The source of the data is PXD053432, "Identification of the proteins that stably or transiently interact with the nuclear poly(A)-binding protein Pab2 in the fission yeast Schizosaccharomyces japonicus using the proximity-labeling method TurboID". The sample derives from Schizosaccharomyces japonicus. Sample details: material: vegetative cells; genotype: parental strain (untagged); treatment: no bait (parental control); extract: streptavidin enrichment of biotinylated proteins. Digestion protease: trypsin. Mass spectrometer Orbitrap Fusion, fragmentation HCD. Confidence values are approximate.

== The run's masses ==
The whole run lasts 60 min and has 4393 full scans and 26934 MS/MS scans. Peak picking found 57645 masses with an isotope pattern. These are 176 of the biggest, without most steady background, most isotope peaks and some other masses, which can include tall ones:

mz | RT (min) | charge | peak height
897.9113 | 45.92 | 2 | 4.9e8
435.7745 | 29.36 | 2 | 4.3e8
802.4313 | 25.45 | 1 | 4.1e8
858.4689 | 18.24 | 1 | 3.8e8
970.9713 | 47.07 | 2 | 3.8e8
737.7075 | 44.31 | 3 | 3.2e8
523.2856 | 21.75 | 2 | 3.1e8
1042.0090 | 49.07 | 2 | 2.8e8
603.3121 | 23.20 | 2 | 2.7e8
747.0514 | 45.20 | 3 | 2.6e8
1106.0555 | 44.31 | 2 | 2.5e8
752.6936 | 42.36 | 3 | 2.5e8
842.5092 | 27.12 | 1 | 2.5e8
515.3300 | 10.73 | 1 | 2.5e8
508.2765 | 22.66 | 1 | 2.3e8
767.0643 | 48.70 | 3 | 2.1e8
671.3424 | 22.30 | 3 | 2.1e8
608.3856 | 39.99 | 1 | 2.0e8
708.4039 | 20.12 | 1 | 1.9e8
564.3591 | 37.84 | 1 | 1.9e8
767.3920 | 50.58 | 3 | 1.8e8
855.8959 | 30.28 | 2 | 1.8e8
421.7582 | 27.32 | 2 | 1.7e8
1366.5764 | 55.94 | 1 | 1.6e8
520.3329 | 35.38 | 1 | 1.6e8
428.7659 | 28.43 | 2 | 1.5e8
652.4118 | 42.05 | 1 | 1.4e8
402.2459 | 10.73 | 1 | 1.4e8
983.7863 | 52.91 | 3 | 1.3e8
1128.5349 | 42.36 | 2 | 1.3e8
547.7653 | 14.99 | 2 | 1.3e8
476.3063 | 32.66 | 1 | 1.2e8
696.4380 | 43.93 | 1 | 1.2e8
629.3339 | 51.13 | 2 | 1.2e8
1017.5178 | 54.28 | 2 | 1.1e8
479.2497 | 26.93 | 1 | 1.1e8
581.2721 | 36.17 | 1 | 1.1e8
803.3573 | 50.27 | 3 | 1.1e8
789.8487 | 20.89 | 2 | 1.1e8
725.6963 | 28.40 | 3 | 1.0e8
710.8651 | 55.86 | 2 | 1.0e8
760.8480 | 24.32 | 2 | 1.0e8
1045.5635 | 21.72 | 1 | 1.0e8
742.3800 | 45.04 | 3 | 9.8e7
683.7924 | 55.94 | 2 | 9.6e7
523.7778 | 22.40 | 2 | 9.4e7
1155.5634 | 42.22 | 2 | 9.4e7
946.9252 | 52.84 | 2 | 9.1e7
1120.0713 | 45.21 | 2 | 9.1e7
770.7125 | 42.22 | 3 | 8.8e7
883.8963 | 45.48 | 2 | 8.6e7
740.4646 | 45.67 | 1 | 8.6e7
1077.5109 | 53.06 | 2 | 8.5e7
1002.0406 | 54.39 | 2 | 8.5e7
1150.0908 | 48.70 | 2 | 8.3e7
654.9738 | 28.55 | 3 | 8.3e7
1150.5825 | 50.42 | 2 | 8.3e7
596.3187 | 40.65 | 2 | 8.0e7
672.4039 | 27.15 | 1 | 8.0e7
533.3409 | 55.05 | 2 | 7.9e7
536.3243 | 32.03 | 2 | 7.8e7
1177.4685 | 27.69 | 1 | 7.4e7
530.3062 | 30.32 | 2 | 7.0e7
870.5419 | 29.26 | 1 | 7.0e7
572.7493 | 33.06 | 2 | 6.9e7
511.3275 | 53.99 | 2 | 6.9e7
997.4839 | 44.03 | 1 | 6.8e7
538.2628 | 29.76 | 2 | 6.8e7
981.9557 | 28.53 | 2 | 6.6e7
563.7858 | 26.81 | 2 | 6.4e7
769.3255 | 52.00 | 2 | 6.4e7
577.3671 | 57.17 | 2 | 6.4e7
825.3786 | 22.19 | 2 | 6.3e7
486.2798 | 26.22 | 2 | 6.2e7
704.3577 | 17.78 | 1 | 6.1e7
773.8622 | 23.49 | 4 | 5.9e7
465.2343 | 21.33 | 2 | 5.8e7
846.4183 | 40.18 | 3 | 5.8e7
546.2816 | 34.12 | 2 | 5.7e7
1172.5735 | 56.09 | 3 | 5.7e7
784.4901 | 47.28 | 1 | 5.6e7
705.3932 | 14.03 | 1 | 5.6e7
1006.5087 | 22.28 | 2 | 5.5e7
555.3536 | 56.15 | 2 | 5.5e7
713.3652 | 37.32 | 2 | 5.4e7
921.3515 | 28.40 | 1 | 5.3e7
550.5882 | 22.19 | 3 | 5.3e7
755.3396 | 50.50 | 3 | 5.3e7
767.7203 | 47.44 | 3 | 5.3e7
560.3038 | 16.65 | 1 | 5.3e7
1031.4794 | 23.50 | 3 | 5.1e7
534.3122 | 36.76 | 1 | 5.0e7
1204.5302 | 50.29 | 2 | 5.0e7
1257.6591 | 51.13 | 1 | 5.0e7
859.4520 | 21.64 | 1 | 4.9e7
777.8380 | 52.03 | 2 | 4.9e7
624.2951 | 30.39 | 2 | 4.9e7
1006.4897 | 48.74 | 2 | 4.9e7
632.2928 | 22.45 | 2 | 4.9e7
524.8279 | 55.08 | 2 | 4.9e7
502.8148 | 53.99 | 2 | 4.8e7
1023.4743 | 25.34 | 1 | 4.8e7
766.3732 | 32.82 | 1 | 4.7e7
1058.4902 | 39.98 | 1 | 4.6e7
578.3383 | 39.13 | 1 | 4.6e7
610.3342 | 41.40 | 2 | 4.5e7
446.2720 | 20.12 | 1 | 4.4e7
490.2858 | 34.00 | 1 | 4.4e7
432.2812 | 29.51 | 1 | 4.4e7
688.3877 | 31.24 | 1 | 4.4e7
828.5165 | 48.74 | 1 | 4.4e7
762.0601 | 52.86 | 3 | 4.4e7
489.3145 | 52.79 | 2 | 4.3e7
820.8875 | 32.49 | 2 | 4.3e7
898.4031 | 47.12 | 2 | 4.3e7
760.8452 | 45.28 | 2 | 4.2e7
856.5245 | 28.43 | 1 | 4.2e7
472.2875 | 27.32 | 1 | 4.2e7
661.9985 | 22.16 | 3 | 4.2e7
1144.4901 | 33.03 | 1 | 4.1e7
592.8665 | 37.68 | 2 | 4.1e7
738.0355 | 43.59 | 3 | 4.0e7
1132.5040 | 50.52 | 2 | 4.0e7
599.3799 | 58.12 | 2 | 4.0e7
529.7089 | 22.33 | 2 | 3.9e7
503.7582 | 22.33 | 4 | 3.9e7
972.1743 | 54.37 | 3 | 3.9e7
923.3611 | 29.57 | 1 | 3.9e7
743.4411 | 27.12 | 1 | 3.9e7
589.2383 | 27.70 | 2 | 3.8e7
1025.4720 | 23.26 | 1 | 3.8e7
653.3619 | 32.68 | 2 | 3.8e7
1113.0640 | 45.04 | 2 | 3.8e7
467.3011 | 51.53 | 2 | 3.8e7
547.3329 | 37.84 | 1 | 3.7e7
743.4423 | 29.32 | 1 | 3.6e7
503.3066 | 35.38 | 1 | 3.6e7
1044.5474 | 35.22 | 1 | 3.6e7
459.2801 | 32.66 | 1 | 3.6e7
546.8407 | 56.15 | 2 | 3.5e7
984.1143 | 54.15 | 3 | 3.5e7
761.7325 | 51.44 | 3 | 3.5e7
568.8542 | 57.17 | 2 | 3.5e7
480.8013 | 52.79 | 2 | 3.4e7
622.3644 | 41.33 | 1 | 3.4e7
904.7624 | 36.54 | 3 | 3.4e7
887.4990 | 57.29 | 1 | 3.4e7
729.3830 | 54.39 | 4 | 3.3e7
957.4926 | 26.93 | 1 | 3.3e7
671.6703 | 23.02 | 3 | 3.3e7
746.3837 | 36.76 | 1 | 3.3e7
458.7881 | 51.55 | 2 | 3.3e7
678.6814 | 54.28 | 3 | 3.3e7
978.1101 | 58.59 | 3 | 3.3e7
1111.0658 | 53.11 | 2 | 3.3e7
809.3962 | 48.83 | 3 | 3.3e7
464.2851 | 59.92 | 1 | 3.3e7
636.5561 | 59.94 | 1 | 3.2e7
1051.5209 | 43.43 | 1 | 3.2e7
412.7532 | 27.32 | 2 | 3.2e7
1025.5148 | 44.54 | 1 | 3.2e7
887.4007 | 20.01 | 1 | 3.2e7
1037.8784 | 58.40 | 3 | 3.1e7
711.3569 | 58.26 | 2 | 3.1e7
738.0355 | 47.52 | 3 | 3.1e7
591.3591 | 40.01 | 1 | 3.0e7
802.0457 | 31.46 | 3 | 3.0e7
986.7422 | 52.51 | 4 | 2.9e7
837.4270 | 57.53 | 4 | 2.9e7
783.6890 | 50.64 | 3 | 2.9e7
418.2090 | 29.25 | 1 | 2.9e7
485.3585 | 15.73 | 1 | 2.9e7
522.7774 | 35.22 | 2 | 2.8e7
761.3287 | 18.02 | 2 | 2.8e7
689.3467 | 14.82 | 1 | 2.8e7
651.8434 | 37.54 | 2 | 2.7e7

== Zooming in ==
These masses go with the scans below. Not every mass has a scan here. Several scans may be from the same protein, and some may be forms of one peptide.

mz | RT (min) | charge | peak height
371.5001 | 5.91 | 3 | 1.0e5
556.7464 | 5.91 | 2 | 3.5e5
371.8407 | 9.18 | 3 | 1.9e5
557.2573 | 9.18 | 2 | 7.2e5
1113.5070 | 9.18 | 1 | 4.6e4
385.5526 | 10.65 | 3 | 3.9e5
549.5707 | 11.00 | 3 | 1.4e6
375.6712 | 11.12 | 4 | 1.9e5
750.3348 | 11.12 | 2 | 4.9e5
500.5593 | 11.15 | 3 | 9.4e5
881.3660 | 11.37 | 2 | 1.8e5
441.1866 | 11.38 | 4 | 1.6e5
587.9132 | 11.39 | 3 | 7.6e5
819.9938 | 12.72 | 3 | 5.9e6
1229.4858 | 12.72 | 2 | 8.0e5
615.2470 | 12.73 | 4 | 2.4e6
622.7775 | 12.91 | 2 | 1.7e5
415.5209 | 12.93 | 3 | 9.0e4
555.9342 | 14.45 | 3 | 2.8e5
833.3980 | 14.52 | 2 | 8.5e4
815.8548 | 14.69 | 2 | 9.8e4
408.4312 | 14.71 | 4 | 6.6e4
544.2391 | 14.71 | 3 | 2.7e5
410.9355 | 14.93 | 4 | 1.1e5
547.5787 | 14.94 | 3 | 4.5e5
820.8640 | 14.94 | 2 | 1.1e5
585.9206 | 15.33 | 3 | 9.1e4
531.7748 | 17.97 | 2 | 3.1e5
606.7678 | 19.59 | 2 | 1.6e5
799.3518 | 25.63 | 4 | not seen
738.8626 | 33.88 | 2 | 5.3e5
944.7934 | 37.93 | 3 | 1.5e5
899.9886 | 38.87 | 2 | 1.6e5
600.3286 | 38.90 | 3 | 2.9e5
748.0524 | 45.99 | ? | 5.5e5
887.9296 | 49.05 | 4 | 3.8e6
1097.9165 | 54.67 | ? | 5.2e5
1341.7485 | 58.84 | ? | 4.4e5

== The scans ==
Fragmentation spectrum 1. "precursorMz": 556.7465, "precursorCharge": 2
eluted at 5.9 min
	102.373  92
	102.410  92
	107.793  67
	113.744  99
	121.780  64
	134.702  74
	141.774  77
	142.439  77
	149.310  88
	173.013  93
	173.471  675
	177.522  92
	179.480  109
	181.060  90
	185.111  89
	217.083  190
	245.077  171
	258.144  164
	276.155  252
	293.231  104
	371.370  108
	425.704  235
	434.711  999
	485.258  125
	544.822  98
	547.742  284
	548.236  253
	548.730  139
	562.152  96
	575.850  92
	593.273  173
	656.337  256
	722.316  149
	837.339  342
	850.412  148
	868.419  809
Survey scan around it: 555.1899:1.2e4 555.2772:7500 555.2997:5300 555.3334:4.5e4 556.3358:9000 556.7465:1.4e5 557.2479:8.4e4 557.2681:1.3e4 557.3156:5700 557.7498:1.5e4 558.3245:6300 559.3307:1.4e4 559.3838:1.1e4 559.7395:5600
Peptide candidates:
* DEPDHKDEK [probable, 95%]
Source protein: Carboxypeptidase (cpy1, B6JZ44)
Assigned peaks: 276.155 [y2]; 656.337 [y5]; 868.419 [y7]; 434.711 [y7²⁺]; 245.077 [b2]; 722.316 [b6]; 837.339 [b7]; 258.144 [y2-H2O]; 850.412 [y7-H2O]; 425.704 [y7-H2O²⁺]; 217.083 [a2]; 547.742 [prec-H2O²⁺]; 548.236 [prec-NH3²⁺]; 593.273 [internal PDHKD]

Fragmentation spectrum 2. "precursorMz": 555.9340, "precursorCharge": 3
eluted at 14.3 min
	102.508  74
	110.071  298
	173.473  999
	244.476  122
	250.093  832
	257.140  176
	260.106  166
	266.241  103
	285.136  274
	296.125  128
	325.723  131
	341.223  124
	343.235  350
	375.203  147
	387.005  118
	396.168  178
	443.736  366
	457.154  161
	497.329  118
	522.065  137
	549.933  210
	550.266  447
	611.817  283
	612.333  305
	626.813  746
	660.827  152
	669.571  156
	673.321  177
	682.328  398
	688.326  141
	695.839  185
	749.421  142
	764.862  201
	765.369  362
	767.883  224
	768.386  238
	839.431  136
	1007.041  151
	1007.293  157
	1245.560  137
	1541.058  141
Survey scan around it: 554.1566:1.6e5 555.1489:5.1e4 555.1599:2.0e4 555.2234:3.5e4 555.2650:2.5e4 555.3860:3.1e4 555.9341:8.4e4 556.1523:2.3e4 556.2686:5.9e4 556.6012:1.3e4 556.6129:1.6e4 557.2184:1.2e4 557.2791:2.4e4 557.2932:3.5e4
Peptide candidates:
* HFEPGPDHHDRPPK [confident, 99%]
Source protein: Carboxypeptidase (cpy1, B6JZ44)
Assigned peaks: 341.223 [y3]; 497.329 [y4]; 375.203 [y6²⁺]; 443.736 [y7²⁺]; 626.813 [y11²⁺]; 764.862 [y13²⁺]; 285.136 [b2]; 682.328 [y12-H2O²⁺]; 396.168 [b3-H2O]; 257.140 [a2]; 549.933 [prec-H2O³⁺]; 550.266 [prec-NH3³⁺]; 110.071 [immonium H]; 765.369 [y13²⁺ iso1]

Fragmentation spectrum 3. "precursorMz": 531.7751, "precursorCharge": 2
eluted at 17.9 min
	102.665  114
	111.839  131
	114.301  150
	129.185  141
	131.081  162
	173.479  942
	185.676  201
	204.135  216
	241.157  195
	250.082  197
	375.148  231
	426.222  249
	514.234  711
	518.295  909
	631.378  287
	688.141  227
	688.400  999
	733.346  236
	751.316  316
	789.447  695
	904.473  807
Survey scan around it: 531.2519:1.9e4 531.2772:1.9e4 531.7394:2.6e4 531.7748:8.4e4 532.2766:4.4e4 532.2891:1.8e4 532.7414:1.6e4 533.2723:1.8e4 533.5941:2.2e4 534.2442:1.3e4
Peptide candidates:
* ASDTGITNVGK [confident, 99%]
Source protein: mRNA stability protein (igo1, B6K3W5)
Assigned peaks: 204.135 [y2]; 518.295 [y5]; 631.378 [y6]; 688.400 [y7]; 789.447 [y8]; 904.473 [y9]; 375.148 [b4]; 131.081 [a2]

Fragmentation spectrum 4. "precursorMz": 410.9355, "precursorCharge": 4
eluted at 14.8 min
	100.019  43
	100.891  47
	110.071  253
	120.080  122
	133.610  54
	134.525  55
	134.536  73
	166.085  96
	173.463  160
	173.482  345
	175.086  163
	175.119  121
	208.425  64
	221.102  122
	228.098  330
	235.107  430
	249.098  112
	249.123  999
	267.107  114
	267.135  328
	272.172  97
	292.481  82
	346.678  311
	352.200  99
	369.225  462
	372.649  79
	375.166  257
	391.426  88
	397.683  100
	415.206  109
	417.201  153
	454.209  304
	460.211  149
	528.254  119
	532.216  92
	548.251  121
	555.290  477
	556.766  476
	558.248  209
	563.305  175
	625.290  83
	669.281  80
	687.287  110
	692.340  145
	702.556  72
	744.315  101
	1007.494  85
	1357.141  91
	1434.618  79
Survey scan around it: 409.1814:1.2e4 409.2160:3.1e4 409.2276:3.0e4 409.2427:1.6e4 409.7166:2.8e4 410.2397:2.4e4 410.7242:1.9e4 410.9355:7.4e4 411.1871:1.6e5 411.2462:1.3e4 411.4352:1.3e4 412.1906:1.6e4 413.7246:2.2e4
Peptide candidates:
* DFEHGPEHHGEPPR [confident, 99%]
Source protein: Carboxypeptidase (cpy1, B6JZ44)
Assigned peaks: 175.119 [y1]; 272.172 [y2]; 369.225 [y3]; 555.290 [y5]; 692.340 [y6]; 346.678 [y6²⁺]; 415.206 [y7²⁺]; 528.254 [y9²⁺]; 556.766 [y10²⁺]; 625.290 [y11²⁺]; 417.201 [y11³⁺]; 460.211 [y12³⁺]; 352.200 [y3-NH3]; 548.251 [y10-NH3²⁺]; 235.107 [a2]; 249.098 [internal EH-H2O]; 267.107 [internal EH]; 687.287 [internal PEHHGE]; 110.071 [immonium H]; 120.080 [immonium F]

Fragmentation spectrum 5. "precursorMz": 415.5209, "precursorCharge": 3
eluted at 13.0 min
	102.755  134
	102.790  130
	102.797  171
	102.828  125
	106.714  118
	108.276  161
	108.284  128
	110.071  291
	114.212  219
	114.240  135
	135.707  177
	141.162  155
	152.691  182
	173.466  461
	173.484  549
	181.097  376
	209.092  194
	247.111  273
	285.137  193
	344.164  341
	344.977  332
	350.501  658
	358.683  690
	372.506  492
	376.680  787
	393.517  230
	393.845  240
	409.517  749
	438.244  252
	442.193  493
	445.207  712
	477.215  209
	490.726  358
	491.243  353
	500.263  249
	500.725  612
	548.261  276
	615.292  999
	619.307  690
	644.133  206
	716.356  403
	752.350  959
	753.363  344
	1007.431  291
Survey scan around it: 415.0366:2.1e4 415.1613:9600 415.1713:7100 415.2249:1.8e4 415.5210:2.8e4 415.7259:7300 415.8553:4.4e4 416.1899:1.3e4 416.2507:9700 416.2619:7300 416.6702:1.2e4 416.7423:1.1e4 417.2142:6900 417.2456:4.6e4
Peptide candidates:
* EPEHHDRPPM [confident, 99%]
Source protein: Carboxypeptidase (cpy1, B6JZ44)
Assigned peaks: 247.111 [y2]; 344.164 [y3]; 500.263 [y4]; 615.292 [y5]; 752.350 [y6]; 376.680 [y6²⁺]; 445.207 [y7²⁺]; 372.506 [y9³⁺]; 500.725 [y8-H2O²⁺]; 209.092 [b2-H2O]; 442.193 [b7-H2O²⁺]; 490.726 [b8-H2O²⁺]; 409.517 [prec-H2O³⁺]; 110.071 [immonium H]

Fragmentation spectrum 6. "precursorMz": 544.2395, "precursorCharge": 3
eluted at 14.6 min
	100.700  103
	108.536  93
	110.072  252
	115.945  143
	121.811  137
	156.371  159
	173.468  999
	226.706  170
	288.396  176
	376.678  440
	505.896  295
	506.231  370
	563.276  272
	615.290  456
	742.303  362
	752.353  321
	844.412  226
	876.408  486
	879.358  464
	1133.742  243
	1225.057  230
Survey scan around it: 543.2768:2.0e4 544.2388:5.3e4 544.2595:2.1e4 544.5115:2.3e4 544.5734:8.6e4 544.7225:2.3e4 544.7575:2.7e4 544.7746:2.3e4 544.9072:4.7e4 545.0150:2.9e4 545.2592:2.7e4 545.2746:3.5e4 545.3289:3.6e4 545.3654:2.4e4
Compared with scan 5, this peptide measures about 386.16 Da heavier. Shared peaks include that scan's y5, y6 and y6²⁺.
Peptide candidates:
* DDREPEHHDRPPM [probable, 85%]
Source protein: Carboxypeptidase (cpy1, B6JZ44)
Assigned peaks: 615.290 [y5]; 752.353 [y6]; 376.678 [y6²⁺]; 505.896 [y12³⁺]; 742.303 [b6]; 879.358 [b7]; 110.072 [immonium H]; 506.231 [y12³⁺ iso1]

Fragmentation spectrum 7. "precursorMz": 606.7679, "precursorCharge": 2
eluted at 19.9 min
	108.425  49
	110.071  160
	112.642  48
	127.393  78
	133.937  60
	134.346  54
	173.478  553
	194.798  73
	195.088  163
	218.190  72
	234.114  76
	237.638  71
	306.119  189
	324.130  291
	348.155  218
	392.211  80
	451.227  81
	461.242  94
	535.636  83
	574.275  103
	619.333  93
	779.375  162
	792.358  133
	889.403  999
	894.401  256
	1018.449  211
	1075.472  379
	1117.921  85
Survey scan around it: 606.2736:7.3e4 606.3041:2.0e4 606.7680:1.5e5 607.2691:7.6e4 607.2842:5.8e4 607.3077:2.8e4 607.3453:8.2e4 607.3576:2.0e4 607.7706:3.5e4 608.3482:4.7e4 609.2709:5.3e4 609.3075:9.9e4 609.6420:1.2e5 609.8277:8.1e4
Peptide candidates:
* HGEPPEDFER [confident, 99%]
Source protein: Carboxypeptidase (cpy1, B6JZ44)
Assigned peaks: 451.227 [y3]; 348.155 [y5²⁺]; 792.358 [y6]; 889.403 [y7]; 1018.449 [y8]; 1075.472 [y9]; 195.088 [b2]; 324.130 [b3]; 306.119 [b3-H2O]; 110.071 [immonium H]

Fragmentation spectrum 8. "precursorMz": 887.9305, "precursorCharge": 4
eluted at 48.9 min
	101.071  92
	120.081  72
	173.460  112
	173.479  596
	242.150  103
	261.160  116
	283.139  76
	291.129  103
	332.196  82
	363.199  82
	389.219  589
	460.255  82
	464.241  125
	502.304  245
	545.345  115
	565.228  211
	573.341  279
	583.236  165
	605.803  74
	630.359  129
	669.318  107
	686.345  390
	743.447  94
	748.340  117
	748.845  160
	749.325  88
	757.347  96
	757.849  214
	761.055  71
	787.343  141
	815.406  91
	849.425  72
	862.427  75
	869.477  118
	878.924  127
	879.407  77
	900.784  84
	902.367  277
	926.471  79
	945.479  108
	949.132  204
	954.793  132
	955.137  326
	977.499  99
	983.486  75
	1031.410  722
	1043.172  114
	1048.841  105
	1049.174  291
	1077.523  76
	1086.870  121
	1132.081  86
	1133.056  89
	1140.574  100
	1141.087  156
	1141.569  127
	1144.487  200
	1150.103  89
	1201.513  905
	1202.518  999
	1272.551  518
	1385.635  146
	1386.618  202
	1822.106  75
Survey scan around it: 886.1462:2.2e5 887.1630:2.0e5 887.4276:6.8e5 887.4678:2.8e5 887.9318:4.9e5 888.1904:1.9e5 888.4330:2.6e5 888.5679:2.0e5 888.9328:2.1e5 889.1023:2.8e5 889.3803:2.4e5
Peptide candidates: not identified
Some peaks fit a peptide that may have been co-isolated: FLQLAGIEDC[+57.0215]YTTSR/2 at m/z 887.43, with 261.160 [b2]; 363.199 [y3]; 389.219 [b3]; 502.304 [b4]; 573.341 [b5]; 630.359 [b6]; 743.447 [b7]; 787.343 [y6]; 902.367 [y7]; 1031.410 [y8]; 1144.487 [y9]; 1201.513 [y10]; 1272.551 [y11]; 1385.635 [y12]

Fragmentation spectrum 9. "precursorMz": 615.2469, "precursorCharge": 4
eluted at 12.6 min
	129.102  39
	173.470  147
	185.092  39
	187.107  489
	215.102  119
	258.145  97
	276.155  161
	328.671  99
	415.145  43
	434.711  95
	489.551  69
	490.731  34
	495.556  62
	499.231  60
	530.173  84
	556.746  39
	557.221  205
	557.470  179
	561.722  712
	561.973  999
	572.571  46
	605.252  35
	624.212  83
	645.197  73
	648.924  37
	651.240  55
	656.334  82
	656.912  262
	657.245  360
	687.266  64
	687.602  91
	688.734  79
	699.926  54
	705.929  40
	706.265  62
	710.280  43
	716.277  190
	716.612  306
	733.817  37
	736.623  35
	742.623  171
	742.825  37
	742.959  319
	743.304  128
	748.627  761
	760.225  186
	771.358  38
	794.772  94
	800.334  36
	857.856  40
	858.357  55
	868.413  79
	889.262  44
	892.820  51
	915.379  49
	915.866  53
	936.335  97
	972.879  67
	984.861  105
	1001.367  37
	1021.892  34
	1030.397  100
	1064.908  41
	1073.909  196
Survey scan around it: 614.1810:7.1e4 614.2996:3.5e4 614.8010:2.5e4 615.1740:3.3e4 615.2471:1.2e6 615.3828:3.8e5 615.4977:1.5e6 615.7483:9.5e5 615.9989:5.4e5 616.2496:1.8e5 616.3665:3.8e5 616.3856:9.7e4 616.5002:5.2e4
Against scan 1, this peptide measures about 1345.48 Da heavier. Shared peaks include that scan's y2, y5, y7 and y7²⁺.
Peptide candidates:
* DVPSDDDDDEKDDEPDHKDEK [confident, 99%]
Source protein: Carboxypeptidase (cpy1, B6JZ44)
Assigned peaks: 276.155 [y2]; 656.334 [y5]; 328.671 [y5²⁺]; 771.358 [y6]; 868.413 [y7]; 434.711 [y7²⁺]; 499.231 [y8²⁺]; 556.746 [y9²⁺]; 742.825 [y12²⁺]; 495.556 [y12³⁺]; 800.334 [y13²⁺]; 857.856 [y14²⁺]; 972.879 [y16²⁺]; 648.924 [y16³⁺]; 1030.397 [y17²⁺]; 687.266 [y17³⁺]; 1073.909 [y18²⁺]; 716.277 [y18³⁺]; 748.627 [y19³⁺]; 561.722 [y19⁴⁺]; 215.102 [b2]; 129.102 [y1-H2O]; 258.145 [y2-H2O]; 605.252 [y10-H2O²⁺]; 733.817 [y12-H2O²⁺]; 1064.908 [y18-H2O²⁺]; 892.820 [b16-H2O²⁺]; 187.107 [a2]; 415.145 [internal PSDD]; 530.173 [internal PSDDD]; 645.197 [internal PSDDDD]; 561.973 [y19⁴⁺ iso1]; 687.602 [y17³⁺ iso1]; 716.612 [y18³⁺ iso1]; 858.357 [y14²⁺ iso1]

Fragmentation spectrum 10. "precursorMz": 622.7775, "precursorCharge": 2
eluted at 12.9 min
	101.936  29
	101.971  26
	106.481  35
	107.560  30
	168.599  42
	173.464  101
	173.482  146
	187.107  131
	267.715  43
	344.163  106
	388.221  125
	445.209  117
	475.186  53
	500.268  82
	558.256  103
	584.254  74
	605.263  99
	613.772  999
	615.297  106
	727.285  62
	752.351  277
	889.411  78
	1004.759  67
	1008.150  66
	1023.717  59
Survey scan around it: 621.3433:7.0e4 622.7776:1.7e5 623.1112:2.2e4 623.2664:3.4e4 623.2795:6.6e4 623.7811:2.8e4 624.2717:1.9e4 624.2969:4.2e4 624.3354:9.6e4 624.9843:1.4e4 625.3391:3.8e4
The same neutral mass as scan 5, in a different charge state and at about the same time. The peaks in common include scan 5's y3, y4, y5, y6 and y7²⁺.
Peptide candidates:
* EPEHHDRPPM [confident, 99%]
Source protein: Carboxypeptidase (cpy1, B6JZ44)
Assigned peaks: 344.163 [y3]; 500.268 [y4]; 615.297 [y5]; 752.351 [y6]; 889.411 [y7]; 445.209 [y7²⁺]; 558.256 [y9²⁺]; 727.285 [b6-H2O]; 613.772 [prec-H2O²⁺]

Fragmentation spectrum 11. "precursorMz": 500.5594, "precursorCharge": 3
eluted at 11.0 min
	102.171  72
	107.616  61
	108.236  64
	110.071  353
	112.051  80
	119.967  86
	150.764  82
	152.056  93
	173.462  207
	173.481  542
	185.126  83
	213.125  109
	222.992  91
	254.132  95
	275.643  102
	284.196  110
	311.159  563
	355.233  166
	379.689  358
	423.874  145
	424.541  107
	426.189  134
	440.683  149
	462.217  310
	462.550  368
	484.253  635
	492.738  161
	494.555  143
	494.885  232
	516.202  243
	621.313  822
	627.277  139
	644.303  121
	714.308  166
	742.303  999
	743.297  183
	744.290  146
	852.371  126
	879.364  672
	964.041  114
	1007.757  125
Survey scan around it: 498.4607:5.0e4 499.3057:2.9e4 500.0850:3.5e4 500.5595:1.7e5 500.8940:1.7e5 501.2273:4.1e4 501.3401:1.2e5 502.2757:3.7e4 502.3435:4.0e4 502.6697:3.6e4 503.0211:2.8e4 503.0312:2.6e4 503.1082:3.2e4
Against scan 6, the neutral mass is about 131.04 Da lighter. Recurring here: that scan's b6 and b7. Shifted by that mass, divided by the ion's charge: scan 6's y5 to 484.253 (y4 here), y6 to 621.313 (y5 here), y6²⁺ to 311.159 (y5²⁺ here), y12³⁺ to 462.217 (y11³⁺ here).
Peptide candidates:
* DDREPEHHDRPP [probable, 90%]
Source protein: Carboxypeptidase (cpy1, B6JZ44)
Assigned peaks: 213.125 [y2]; 484.253 [y4]; 621.313 [y5]; 311.159 [y5²⁺]; 379.689 [y6²⁺]; 492.738 [y8²⁺]; 423.874 [y10³⁺]; 462.217 [y11³⁺]; 516.202 [b4]; 742.303 [b6]; 879.364 [b7]; 714.308 [a6]; 494.555 [prec-H2O³⁺]; 494.885 [prec-NH3³⁺]; 110.071 [immonium H]; 462.550 [y11³⁺ iso1]

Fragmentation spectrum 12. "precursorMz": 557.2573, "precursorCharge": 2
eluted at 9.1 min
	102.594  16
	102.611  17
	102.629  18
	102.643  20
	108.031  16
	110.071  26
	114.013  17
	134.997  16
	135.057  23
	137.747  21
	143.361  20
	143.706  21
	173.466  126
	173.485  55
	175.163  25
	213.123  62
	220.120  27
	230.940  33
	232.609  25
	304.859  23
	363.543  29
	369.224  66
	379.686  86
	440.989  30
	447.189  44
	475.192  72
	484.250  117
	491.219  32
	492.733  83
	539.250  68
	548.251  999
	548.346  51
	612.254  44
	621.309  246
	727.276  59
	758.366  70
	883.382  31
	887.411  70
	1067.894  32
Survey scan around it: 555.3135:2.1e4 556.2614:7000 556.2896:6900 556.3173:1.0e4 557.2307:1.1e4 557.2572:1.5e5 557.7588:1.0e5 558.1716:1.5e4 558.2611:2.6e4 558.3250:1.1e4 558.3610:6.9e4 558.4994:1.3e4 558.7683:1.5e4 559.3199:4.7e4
Against scan 10, the neutral mass is about 131.04 Da lighter. Shifted by that mass: scan 10's y3 to 213.123 (y2 here), y4 to 369.224 (y3 here), y5 to 484.250 (y4 here), y6 to 621.309 (y5 here), y7 to 758.366 (y6 here).
Peptide candidates:
* EPEHHDRPP [confident, 99%]
Source protein: Carboxypeptidase (cpy1, B6JZ44)
Assigned peaks: 213.123 [y2]; 369.224 [y3]; 484.250 [y4]; 621.309 [y5]; 758.366 [y6]; 379.686 [y6²⁺]; 887.411 [y7]; 492.733 [y8²⁺]; 475.192 [b4-H2O]; 612.254 [b5-H2O]; 727.276 [b6-H2O]; 883.382 [b7-H2O]; 548.251 [prec-H2O²⁺]; 110.071 [immonium H]

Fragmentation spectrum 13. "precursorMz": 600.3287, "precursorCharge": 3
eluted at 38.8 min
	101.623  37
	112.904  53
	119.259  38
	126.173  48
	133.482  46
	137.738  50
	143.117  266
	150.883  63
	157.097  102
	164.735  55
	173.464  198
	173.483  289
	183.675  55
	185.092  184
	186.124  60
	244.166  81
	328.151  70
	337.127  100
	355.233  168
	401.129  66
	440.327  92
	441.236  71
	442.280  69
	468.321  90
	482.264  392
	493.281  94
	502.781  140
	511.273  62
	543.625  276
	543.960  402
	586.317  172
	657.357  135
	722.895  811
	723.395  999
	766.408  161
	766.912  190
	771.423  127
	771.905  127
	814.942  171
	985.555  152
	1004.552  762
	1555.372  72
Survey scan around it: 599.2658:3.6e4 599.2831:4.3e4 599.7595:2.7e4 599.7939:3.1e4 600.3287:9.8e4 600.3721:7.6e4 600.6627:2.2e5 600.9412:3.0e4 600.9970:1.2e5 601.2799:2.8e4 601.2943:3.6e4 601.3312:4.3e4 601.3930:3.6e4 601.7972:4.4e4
Peptide candidates:
* GIPSPETIPHLAPSASPK [probable, 90%]
Source protein: mRNA stability protein (igo1, B6K3W5)
Assigned peaks: 244.166 [y2]; 586.317 [y6]; 657.357 [y7]; 1004.552 [y10]; 502.781 [y10²⁺]; 722.895 [y14²⁺]; 766.408 [y15²⁺]; 511.273 [y15³⁺]; 814.942 [y16²⁺]; 543.625 [y16³⁺]; 157.097 [y3-H2O²⁺]; 143.117 [a2]; 328.151 [internal PET]; 441.236 [internal PETI]; 543.960 [y16³⁺ iso1]; 723.395 [y14²⁺ iso1]; 766.912 [y15²⁺ iso1]

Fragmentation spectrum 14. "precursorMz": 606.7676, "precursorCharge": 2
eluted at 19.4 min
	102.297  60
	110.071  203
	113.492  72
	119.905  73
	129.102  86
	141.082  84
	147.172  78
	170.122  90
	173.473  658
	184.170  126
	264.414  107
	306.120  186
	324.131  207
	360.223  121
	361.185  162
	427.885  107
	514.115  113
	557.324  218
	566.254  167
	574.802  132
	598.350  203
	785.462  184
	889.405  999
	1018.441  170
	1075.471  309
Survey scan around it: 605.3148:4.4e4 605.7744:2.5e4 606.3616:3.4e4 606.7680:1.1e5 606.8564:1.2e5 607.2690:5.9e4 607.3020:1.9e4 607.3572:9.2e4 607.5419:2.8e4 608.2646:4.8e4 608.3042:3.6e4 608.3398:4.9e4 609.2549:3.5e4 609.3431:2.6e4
The same precursor as scan 7. The peaks in common include that scan's b3, y7, y8 and y9.
Peptide candidates:
* HGEPPEDFER [probable, 90%]
Source protein: Carboxypeptidase (cpy1, B6JZ44)
Assigned peaks: 566.254 [y4]; 889.405 [y7]; 1018.441 [y8]; 1075.471 [y9]; 324.131 [b3]; 306.120 [b3-H2O]; 110.071 [immonium H]

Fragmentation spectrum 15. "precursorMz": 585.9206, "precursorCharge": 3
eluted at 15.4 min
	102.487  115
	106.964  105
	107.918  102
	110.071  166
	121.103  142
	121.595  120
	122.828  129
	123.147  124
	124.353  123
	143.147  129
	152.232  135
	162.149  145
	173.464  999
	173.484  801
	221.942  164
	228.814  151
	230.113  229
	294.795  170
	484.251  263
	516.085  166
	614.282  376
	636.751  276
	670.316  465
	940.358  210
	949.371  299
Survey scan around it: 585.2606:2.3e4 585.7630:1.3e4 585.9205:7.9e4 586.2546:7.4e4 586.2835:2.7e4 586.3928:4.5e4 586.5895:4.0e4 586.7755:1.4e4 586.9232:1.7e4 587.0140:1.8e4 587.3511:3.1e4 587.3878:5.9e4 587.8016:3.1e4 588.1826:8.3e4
Compared with scan 4, the neutral mass is about 115.03 Da heavier. Shifted by that mass, divided by the ion's charge: scan 4's y3 to 484.251 (y4 here), y5 to 670.316 (y6 here), y10²⁺ to 614.282 (y11²⁺ here).
Peptide candidates:
* DFEHGPEHHGEPPRD [likely, 80%]
Source protein: Carboxypeptidase (cpy1, B6JZ44), if the peptide is right
Assigned peaks: 484.251 [y4]; 670.316 [y6]; 614.282 [y11²⁺]; 949.371 [b8]; 636.751 [b11²⁺]; 110.071 [immonium H]

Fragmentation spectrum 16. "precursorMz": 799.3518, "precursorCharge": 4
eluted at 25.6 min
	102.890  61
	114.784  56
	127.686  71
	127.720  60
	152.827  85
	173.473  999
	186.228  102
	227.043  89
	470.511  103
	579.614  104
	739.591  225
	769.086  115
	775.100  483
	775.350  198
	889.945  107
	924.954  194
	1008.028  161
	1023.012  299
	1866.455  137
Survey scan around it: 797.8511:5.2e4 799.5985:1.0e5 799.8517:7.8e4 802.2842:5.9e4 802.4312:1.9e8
Peptide candidates: no peptide assigned

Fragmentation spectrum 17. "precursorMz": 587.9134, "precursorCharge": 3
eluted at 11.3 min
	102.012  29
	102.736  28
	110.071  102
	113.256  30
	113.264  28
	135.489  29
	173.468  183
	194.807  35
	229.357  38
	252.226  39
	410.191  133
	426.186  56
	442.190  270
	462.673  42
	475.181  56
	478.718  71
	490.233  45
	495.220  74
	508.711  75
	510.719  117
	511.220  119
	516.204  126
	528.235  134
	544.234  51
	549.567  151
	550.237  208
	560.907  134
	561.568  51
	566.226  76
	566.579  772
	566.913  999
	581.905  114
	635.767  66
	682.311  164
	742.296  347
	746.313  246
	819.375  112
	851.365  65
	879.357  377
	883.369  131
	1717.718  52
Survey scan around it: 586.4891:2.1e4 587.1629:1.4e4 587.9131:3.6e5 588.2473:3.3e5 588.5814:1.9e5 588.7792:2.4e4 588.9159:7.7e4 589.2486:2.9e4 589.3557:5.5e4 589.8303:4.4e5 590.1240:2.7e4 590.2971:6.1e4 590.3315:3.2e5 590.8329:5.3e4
Compared with scan 6, this peptide measures about 131.02 Da heavier. The peaks in common include that scan's b6 and b7. Moved by the same mass, divided by the ion's charge: scan 6's y5 to 746.313 (y6 here), y6 to 883.369 (y7 here), y6²⁺ to 442.190 (y7²⁺ here), y12³⁺ to 549.567 (y13³⁺ here).
Peptide candidates:
* DDREPEHHDRPPM[+15.9949]D [probable, 90%]
Source protein: Carboxypeptidase (cpy1, B6JZ44)
Assigned peaks: 475.181 [y4]; 746.313 [y6]; 883.369 [y7]; 442.190 [y7²⁺]; 510.719 [y8²⁺]; 549.567 [y13³⁺]; 516.204 [b4]; 742.296 [b6]; 879.357 [b7]; 508.711 [b8²⁺]; 566.226 [b9²⁺]; 682.311 [y6-CH4SO]; 819.375 [y7-CH4SO]; 410.191 [y7-CH4SO²⁺]; 478.718 [y8-CH4SO²⁺]; 635.767 [b10-NH3²⁺]; 851.365 [a7]; 566.579 [prec-CH4SO³⁺]; 581.905 [prec-H2O³⁺]; 110.071 [immonium H]; 511.220 [y8²⁺ iso1]; 566.913 [prec-CH4SO³⁺ iso1]

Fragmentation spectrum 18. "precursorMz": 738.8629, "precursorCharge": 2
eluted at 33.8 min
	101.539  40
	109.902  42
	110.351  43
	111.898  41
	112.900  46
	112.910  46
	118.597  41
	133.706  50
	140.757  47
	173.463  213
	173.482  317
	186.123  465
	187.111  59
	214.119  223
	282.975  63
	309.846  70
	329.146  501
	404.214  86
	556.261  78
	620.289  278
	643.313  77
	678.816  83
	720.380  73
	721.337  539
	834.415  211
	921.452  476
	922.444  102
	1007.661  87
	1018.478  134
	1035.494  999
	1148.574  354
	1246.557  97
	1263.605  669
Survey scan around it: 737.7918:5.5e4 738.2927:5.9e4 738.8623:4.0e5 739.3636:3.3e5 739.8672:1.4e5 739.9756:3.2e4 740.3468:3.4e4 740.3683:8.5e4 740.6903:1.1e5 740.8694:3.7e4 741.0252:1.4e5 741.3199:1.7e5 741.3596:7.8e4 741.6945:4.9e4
Peptide candidates:
* NVDINSLTSEEQK [confident, 99%]
Source protein: mRNA stability protein (igo1, B6K3W5)
Assigned peaks: 404.214 [y3]; 620.289 [y5]; 721.337 [y6]; 834.415 [y7]; 921.452 [y8]; 1035.494 [y9]; 1148.574 [y10]; 1263.605 [y11]; 214.119 [b2]; 329.146 [b3]; 1018.478 [y9-NH3]; 186.123 [a2]

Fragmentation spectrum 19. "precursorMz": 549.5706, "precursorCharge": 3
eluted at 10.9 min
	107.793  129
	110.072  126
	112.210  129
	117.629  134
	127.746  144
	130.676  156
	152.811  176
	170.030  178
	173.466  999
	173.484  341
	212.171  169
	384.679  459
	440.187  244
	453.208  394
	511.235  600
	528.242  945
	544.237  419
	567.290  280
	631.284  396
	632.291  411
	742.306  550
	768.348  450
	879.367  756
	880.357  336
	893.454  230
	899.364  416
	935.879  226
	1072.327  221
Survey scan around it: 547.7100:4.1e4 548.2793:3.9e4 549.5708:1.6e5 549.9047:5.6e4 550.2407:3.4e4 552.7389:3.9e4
Compared with scan 6, the neutral mass is about 15.99 Da heavier. Shared peaks include that scan's b6 and b7. Moved by the same mass, divided by the ion's charge: scan 6's y5 to 631.284, y6 to 768.348, y6²⁺ to 384.679, y12³⁺ to 511.235.
Peptide candidates:
* DDREPEHHDRPPM[+15.9949] [likely, 75%]
Source protein: Carboxypeptidase (cpy1, B6JZ44), if the peptide is right
Assigned peaks: 631.284 [y5]; 768.348 [y6]; 384.679 [y6²⁺]; 453.208 [y7²⁺]; 511.235 [y12³⁺]; 742.306 [b6]; 879.367 [b7]; 440.187 [b7²⁺]; 567.290 [y5-CH4SO]; 528.242 [prec-CH4SO³⁺]; 110.072 [immonium H]

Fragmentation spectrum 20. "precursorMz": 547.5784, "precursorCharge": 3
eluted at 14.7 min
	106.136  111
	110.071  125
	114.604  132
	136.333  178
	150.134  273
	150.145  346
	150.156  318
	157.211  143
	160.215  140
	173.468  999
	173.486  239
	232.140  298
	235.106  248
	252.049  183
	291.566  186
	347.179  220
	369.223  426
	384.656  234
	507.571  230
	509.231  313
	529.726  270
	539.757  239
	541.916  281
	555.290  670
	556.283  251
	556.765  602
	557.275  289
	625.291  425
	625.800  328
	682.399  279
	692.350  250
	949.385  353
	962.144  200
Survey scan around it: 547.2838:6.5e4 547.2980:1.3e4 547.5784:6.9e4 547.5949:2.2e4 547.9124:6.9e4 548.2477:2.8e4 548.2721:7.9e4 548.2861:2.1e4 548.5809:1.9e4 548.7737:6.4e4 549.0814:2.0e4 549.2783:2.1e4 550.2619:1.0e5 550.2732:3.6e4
The same neutral mass as scan 4, in a different charge state and at about the same time. Recurring here: scan 4's y3, y5, y6, y10²⁺ and y11²⁺.
Peptide candidates:
* DFEHGPEHHGEPPR [probable, 90%]
Source protein: Carboxypeptidase (cpy1, B6JZ44)
Assigned peaks: 369.223 [y3]; 555.290 [y5]; 692.350 [y6]; 556.765 [y10²⁺]; 625.291 [y11²⁺]; 949.385 [b8]; 235.106 [a2]; 110.071 [immonium H]

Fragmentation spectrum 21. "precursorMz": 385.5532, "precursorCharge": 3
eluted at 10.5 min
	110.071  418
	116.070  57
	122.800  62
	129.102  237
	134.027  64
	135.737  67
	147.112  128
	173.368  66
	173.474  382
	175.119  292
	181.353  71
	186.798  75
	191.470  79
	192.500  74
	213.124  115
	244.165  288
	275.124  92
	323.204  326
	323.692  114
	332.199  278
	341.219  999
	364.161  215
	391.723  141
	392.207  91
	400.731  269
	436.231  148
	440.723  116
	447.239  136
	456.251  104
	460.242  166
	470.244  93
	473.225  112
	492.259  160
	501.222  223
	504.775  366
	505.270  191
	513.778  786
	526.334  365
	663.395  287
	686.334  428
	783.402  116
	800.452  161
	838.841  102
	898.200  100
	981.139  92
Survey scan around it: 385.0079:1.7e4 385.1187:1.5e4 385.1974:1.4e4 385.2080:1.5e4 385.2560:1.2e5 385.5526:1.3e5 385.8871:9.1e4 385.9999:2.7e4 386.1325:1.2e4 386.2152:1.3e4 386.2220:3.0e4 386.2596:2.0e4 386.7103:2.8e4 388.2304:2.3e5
Peptide candidates:
* KPEHHGKPPK [confident, 99%]
Source protein: Carboxypeptidase (cpy1, B6JZ44)
Assigned peaks: 147.112 [y1]; 244.165 [y2]; 341.219 [y3]; 526.334 [y5]; 663.395 [y6]; 332.199 [y6²⁺]; 800.452 [y7]; 400.731 [y7²⁺]; 513.778 [y9²⁺]; 492.259 [b4]; 686.334 [b6]; 456.251 [b8²⁺]; 504.775 [b9²⁺]; 129.102 [y1-H2O]; 323.692 [y6-NH3²⁺]; 505.270 [y9-NH3²⁺]; 447.239 [b8-H2O²⁺]; 275.124 [internal HH]; 364.161 [internal PEH]; 460.242 [internal HHGK]; 501.222 [internal PEHH]; 110.071 [immonium H]

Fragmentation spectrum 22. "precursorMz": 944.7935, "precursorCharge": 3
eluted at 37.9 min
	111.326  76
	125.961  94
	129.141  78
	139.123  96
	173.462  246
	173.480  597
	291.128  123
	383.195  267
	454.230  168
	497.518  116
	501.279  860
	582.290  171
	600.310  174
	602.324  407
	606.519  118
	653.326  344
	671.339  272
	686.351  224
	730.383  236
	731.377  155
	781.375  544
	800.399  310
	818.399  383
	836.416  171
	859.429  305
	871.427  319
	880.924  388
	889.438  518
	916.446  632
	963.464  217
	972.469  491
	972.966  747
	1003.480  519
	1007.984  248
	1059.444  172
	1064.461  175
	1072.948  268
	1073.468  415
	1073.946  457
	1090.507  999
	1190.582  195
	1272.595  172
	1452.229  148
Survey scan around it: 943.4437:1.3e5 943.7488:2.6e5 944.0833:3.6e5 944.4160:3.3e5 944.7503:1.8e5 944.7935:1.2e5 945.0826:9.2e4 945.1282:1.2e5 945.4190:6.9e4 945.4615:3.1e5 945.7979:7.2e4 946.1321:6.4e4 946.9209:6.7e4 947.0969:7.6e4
Peptide candidates:
* EAAAGSLAFAPSPTPSSTVSSGEQTPTQR [probable, 90%]
Source protein: mRNA stability protein (igo1, B6K3W5)
Assigned peaks: 501.279 [y4]; 602.324 [y5]; 730.383 [y6]; 859.429 [y7]; 916.446 [y8]; 1003.480 [y9]; 1090.507 [y10]; 781.375 [y15²⁺]; 972.469 [y19²⁺]; 1007.984 [y20²⁺]; 671.339 [b8]; 818.399 [b9]; 889.438 [b10]; 963.464 [y19-H2O²⁺]; 582.290 [b7-H2O]; 653.326 [b8-H2O]; 800.399 [b9-H2O]; 871.427 [b10-H2O]; 383.195 [internal PSPT]; 972.966 [y19²⁺ iso1]

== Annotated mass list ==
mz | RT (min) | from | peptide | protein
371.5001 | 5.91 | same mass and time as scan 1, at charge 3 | DEPDHKDEK | cpy1
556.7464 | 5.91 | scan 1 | DEPDHKDEK | cpy1
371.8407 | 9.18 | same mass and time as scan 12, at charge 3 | EPEHHDRPP | cpy1
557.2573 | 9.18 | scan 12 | EPEHHDRPP | cpy1
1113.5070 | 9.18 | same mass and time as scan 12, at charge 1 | EPEHHDRPP | cpy1
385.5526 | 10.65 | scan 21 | KPEHHGKPPK | cpy1
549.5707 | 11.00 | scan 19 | DDREPEHHDRPPM[+15.9949] (uncertain) | cpy1, if the peptide is right
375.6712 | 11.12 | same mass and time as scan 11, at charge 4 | DDREPEHHDRPP | cpy1
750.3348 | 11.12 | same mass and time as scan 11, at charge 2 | DDREPEHHDRPP | cpy1
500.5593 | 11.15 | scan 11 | DDREPEHHDRPP | cpy1
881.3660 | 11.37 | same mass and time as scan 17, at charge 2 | DDREPEHHDRPPM[+15.9949]D | cpy1
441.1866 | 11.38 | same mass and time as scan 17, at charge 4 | DDREPEHHDRPPM[+15.9949]D | cpy1
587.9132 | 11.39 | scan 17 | DDREPEHHDRPPM[+15.9949]D | cpy1
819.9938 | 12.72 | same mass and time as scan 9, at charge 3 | DVPSDDDDDEKDDEPDHKDEK | cpy1
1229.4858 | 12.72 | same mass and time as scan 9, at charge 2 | DVPSDDDDDEKDDEPDHKDEK | cpy1
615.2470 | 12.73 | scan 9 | DVPSDDDDDEKDDEPDHKDEK | cpy1
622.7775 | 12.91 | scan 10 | EPEHHDRPPM | cpy1
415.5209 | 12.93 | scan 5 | EPEHHDRPPM | cpy1
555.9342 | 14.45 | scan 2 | HFEPGPDHHDRPPK | cpy1
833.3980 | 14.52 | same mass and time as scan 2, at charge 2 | HFEPGPDHHDRPPK | cpy1
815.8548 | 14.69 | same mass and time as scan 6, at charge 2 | DDREPEHHDRPPM | cpy1
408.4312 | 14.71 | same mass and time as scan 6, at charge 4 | DDREPEHHDRPPM | cpy1
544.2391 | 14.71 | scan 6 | DDREPEHHDRPPM | cpy1
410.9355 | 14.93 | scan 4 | DFEHGPEHHGEPPR | cpy1
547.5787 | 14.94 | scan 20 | DFEHGPEHHGEPPR | cpy1
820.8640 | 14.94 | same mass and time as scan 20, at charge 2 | DFEHGPEHHGEPPR | cpy1
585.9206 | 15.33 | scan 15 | DFEHGPEHHGEPPRD (uncertain) | cpy1, if the peptide is right
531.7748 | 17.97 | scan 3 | ASDTGITNVGK | igo1
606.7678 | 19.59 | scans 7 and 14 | HGEPPEDFER | cpy1
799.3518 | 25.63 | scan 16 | unlabelled | -
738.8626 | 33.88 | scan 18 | NVDINSLTSEEQK | igo1
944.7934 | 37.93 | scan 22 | EAAAGSLAFAPSPTPSSTVSSGEQTPTQR | igo1
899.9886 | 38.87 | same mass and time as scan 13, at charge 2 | GIPSPETIPHLAPSASPK | igo1
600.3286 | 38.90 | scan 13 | GIPSPETIPHLAPSASPK | igo1
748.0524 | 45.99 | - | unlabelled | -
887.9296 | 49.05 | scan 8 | unlabelled | -
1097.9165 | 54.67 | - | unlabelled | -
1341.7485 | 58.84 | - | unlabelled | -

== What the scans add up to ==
- Scans 1, 2, 4, 5, 6, 7, 9, 10, 11, 12, 14, 17, 20 and 21: 11 peptides of Carboxypeptidase (cpy1, B6JZ44). These scans cover residues 95-115, 153-166 and 188-235 of its 1055 residues. Scans 15 and 19 may belong here too.
- Scans 3, 13, 18 and 22: 4 peptides of mRNA stability protein (igo1, B6K3W5). These scans cover residues 9-21, 60-88 and 108-136 of its 140 residues.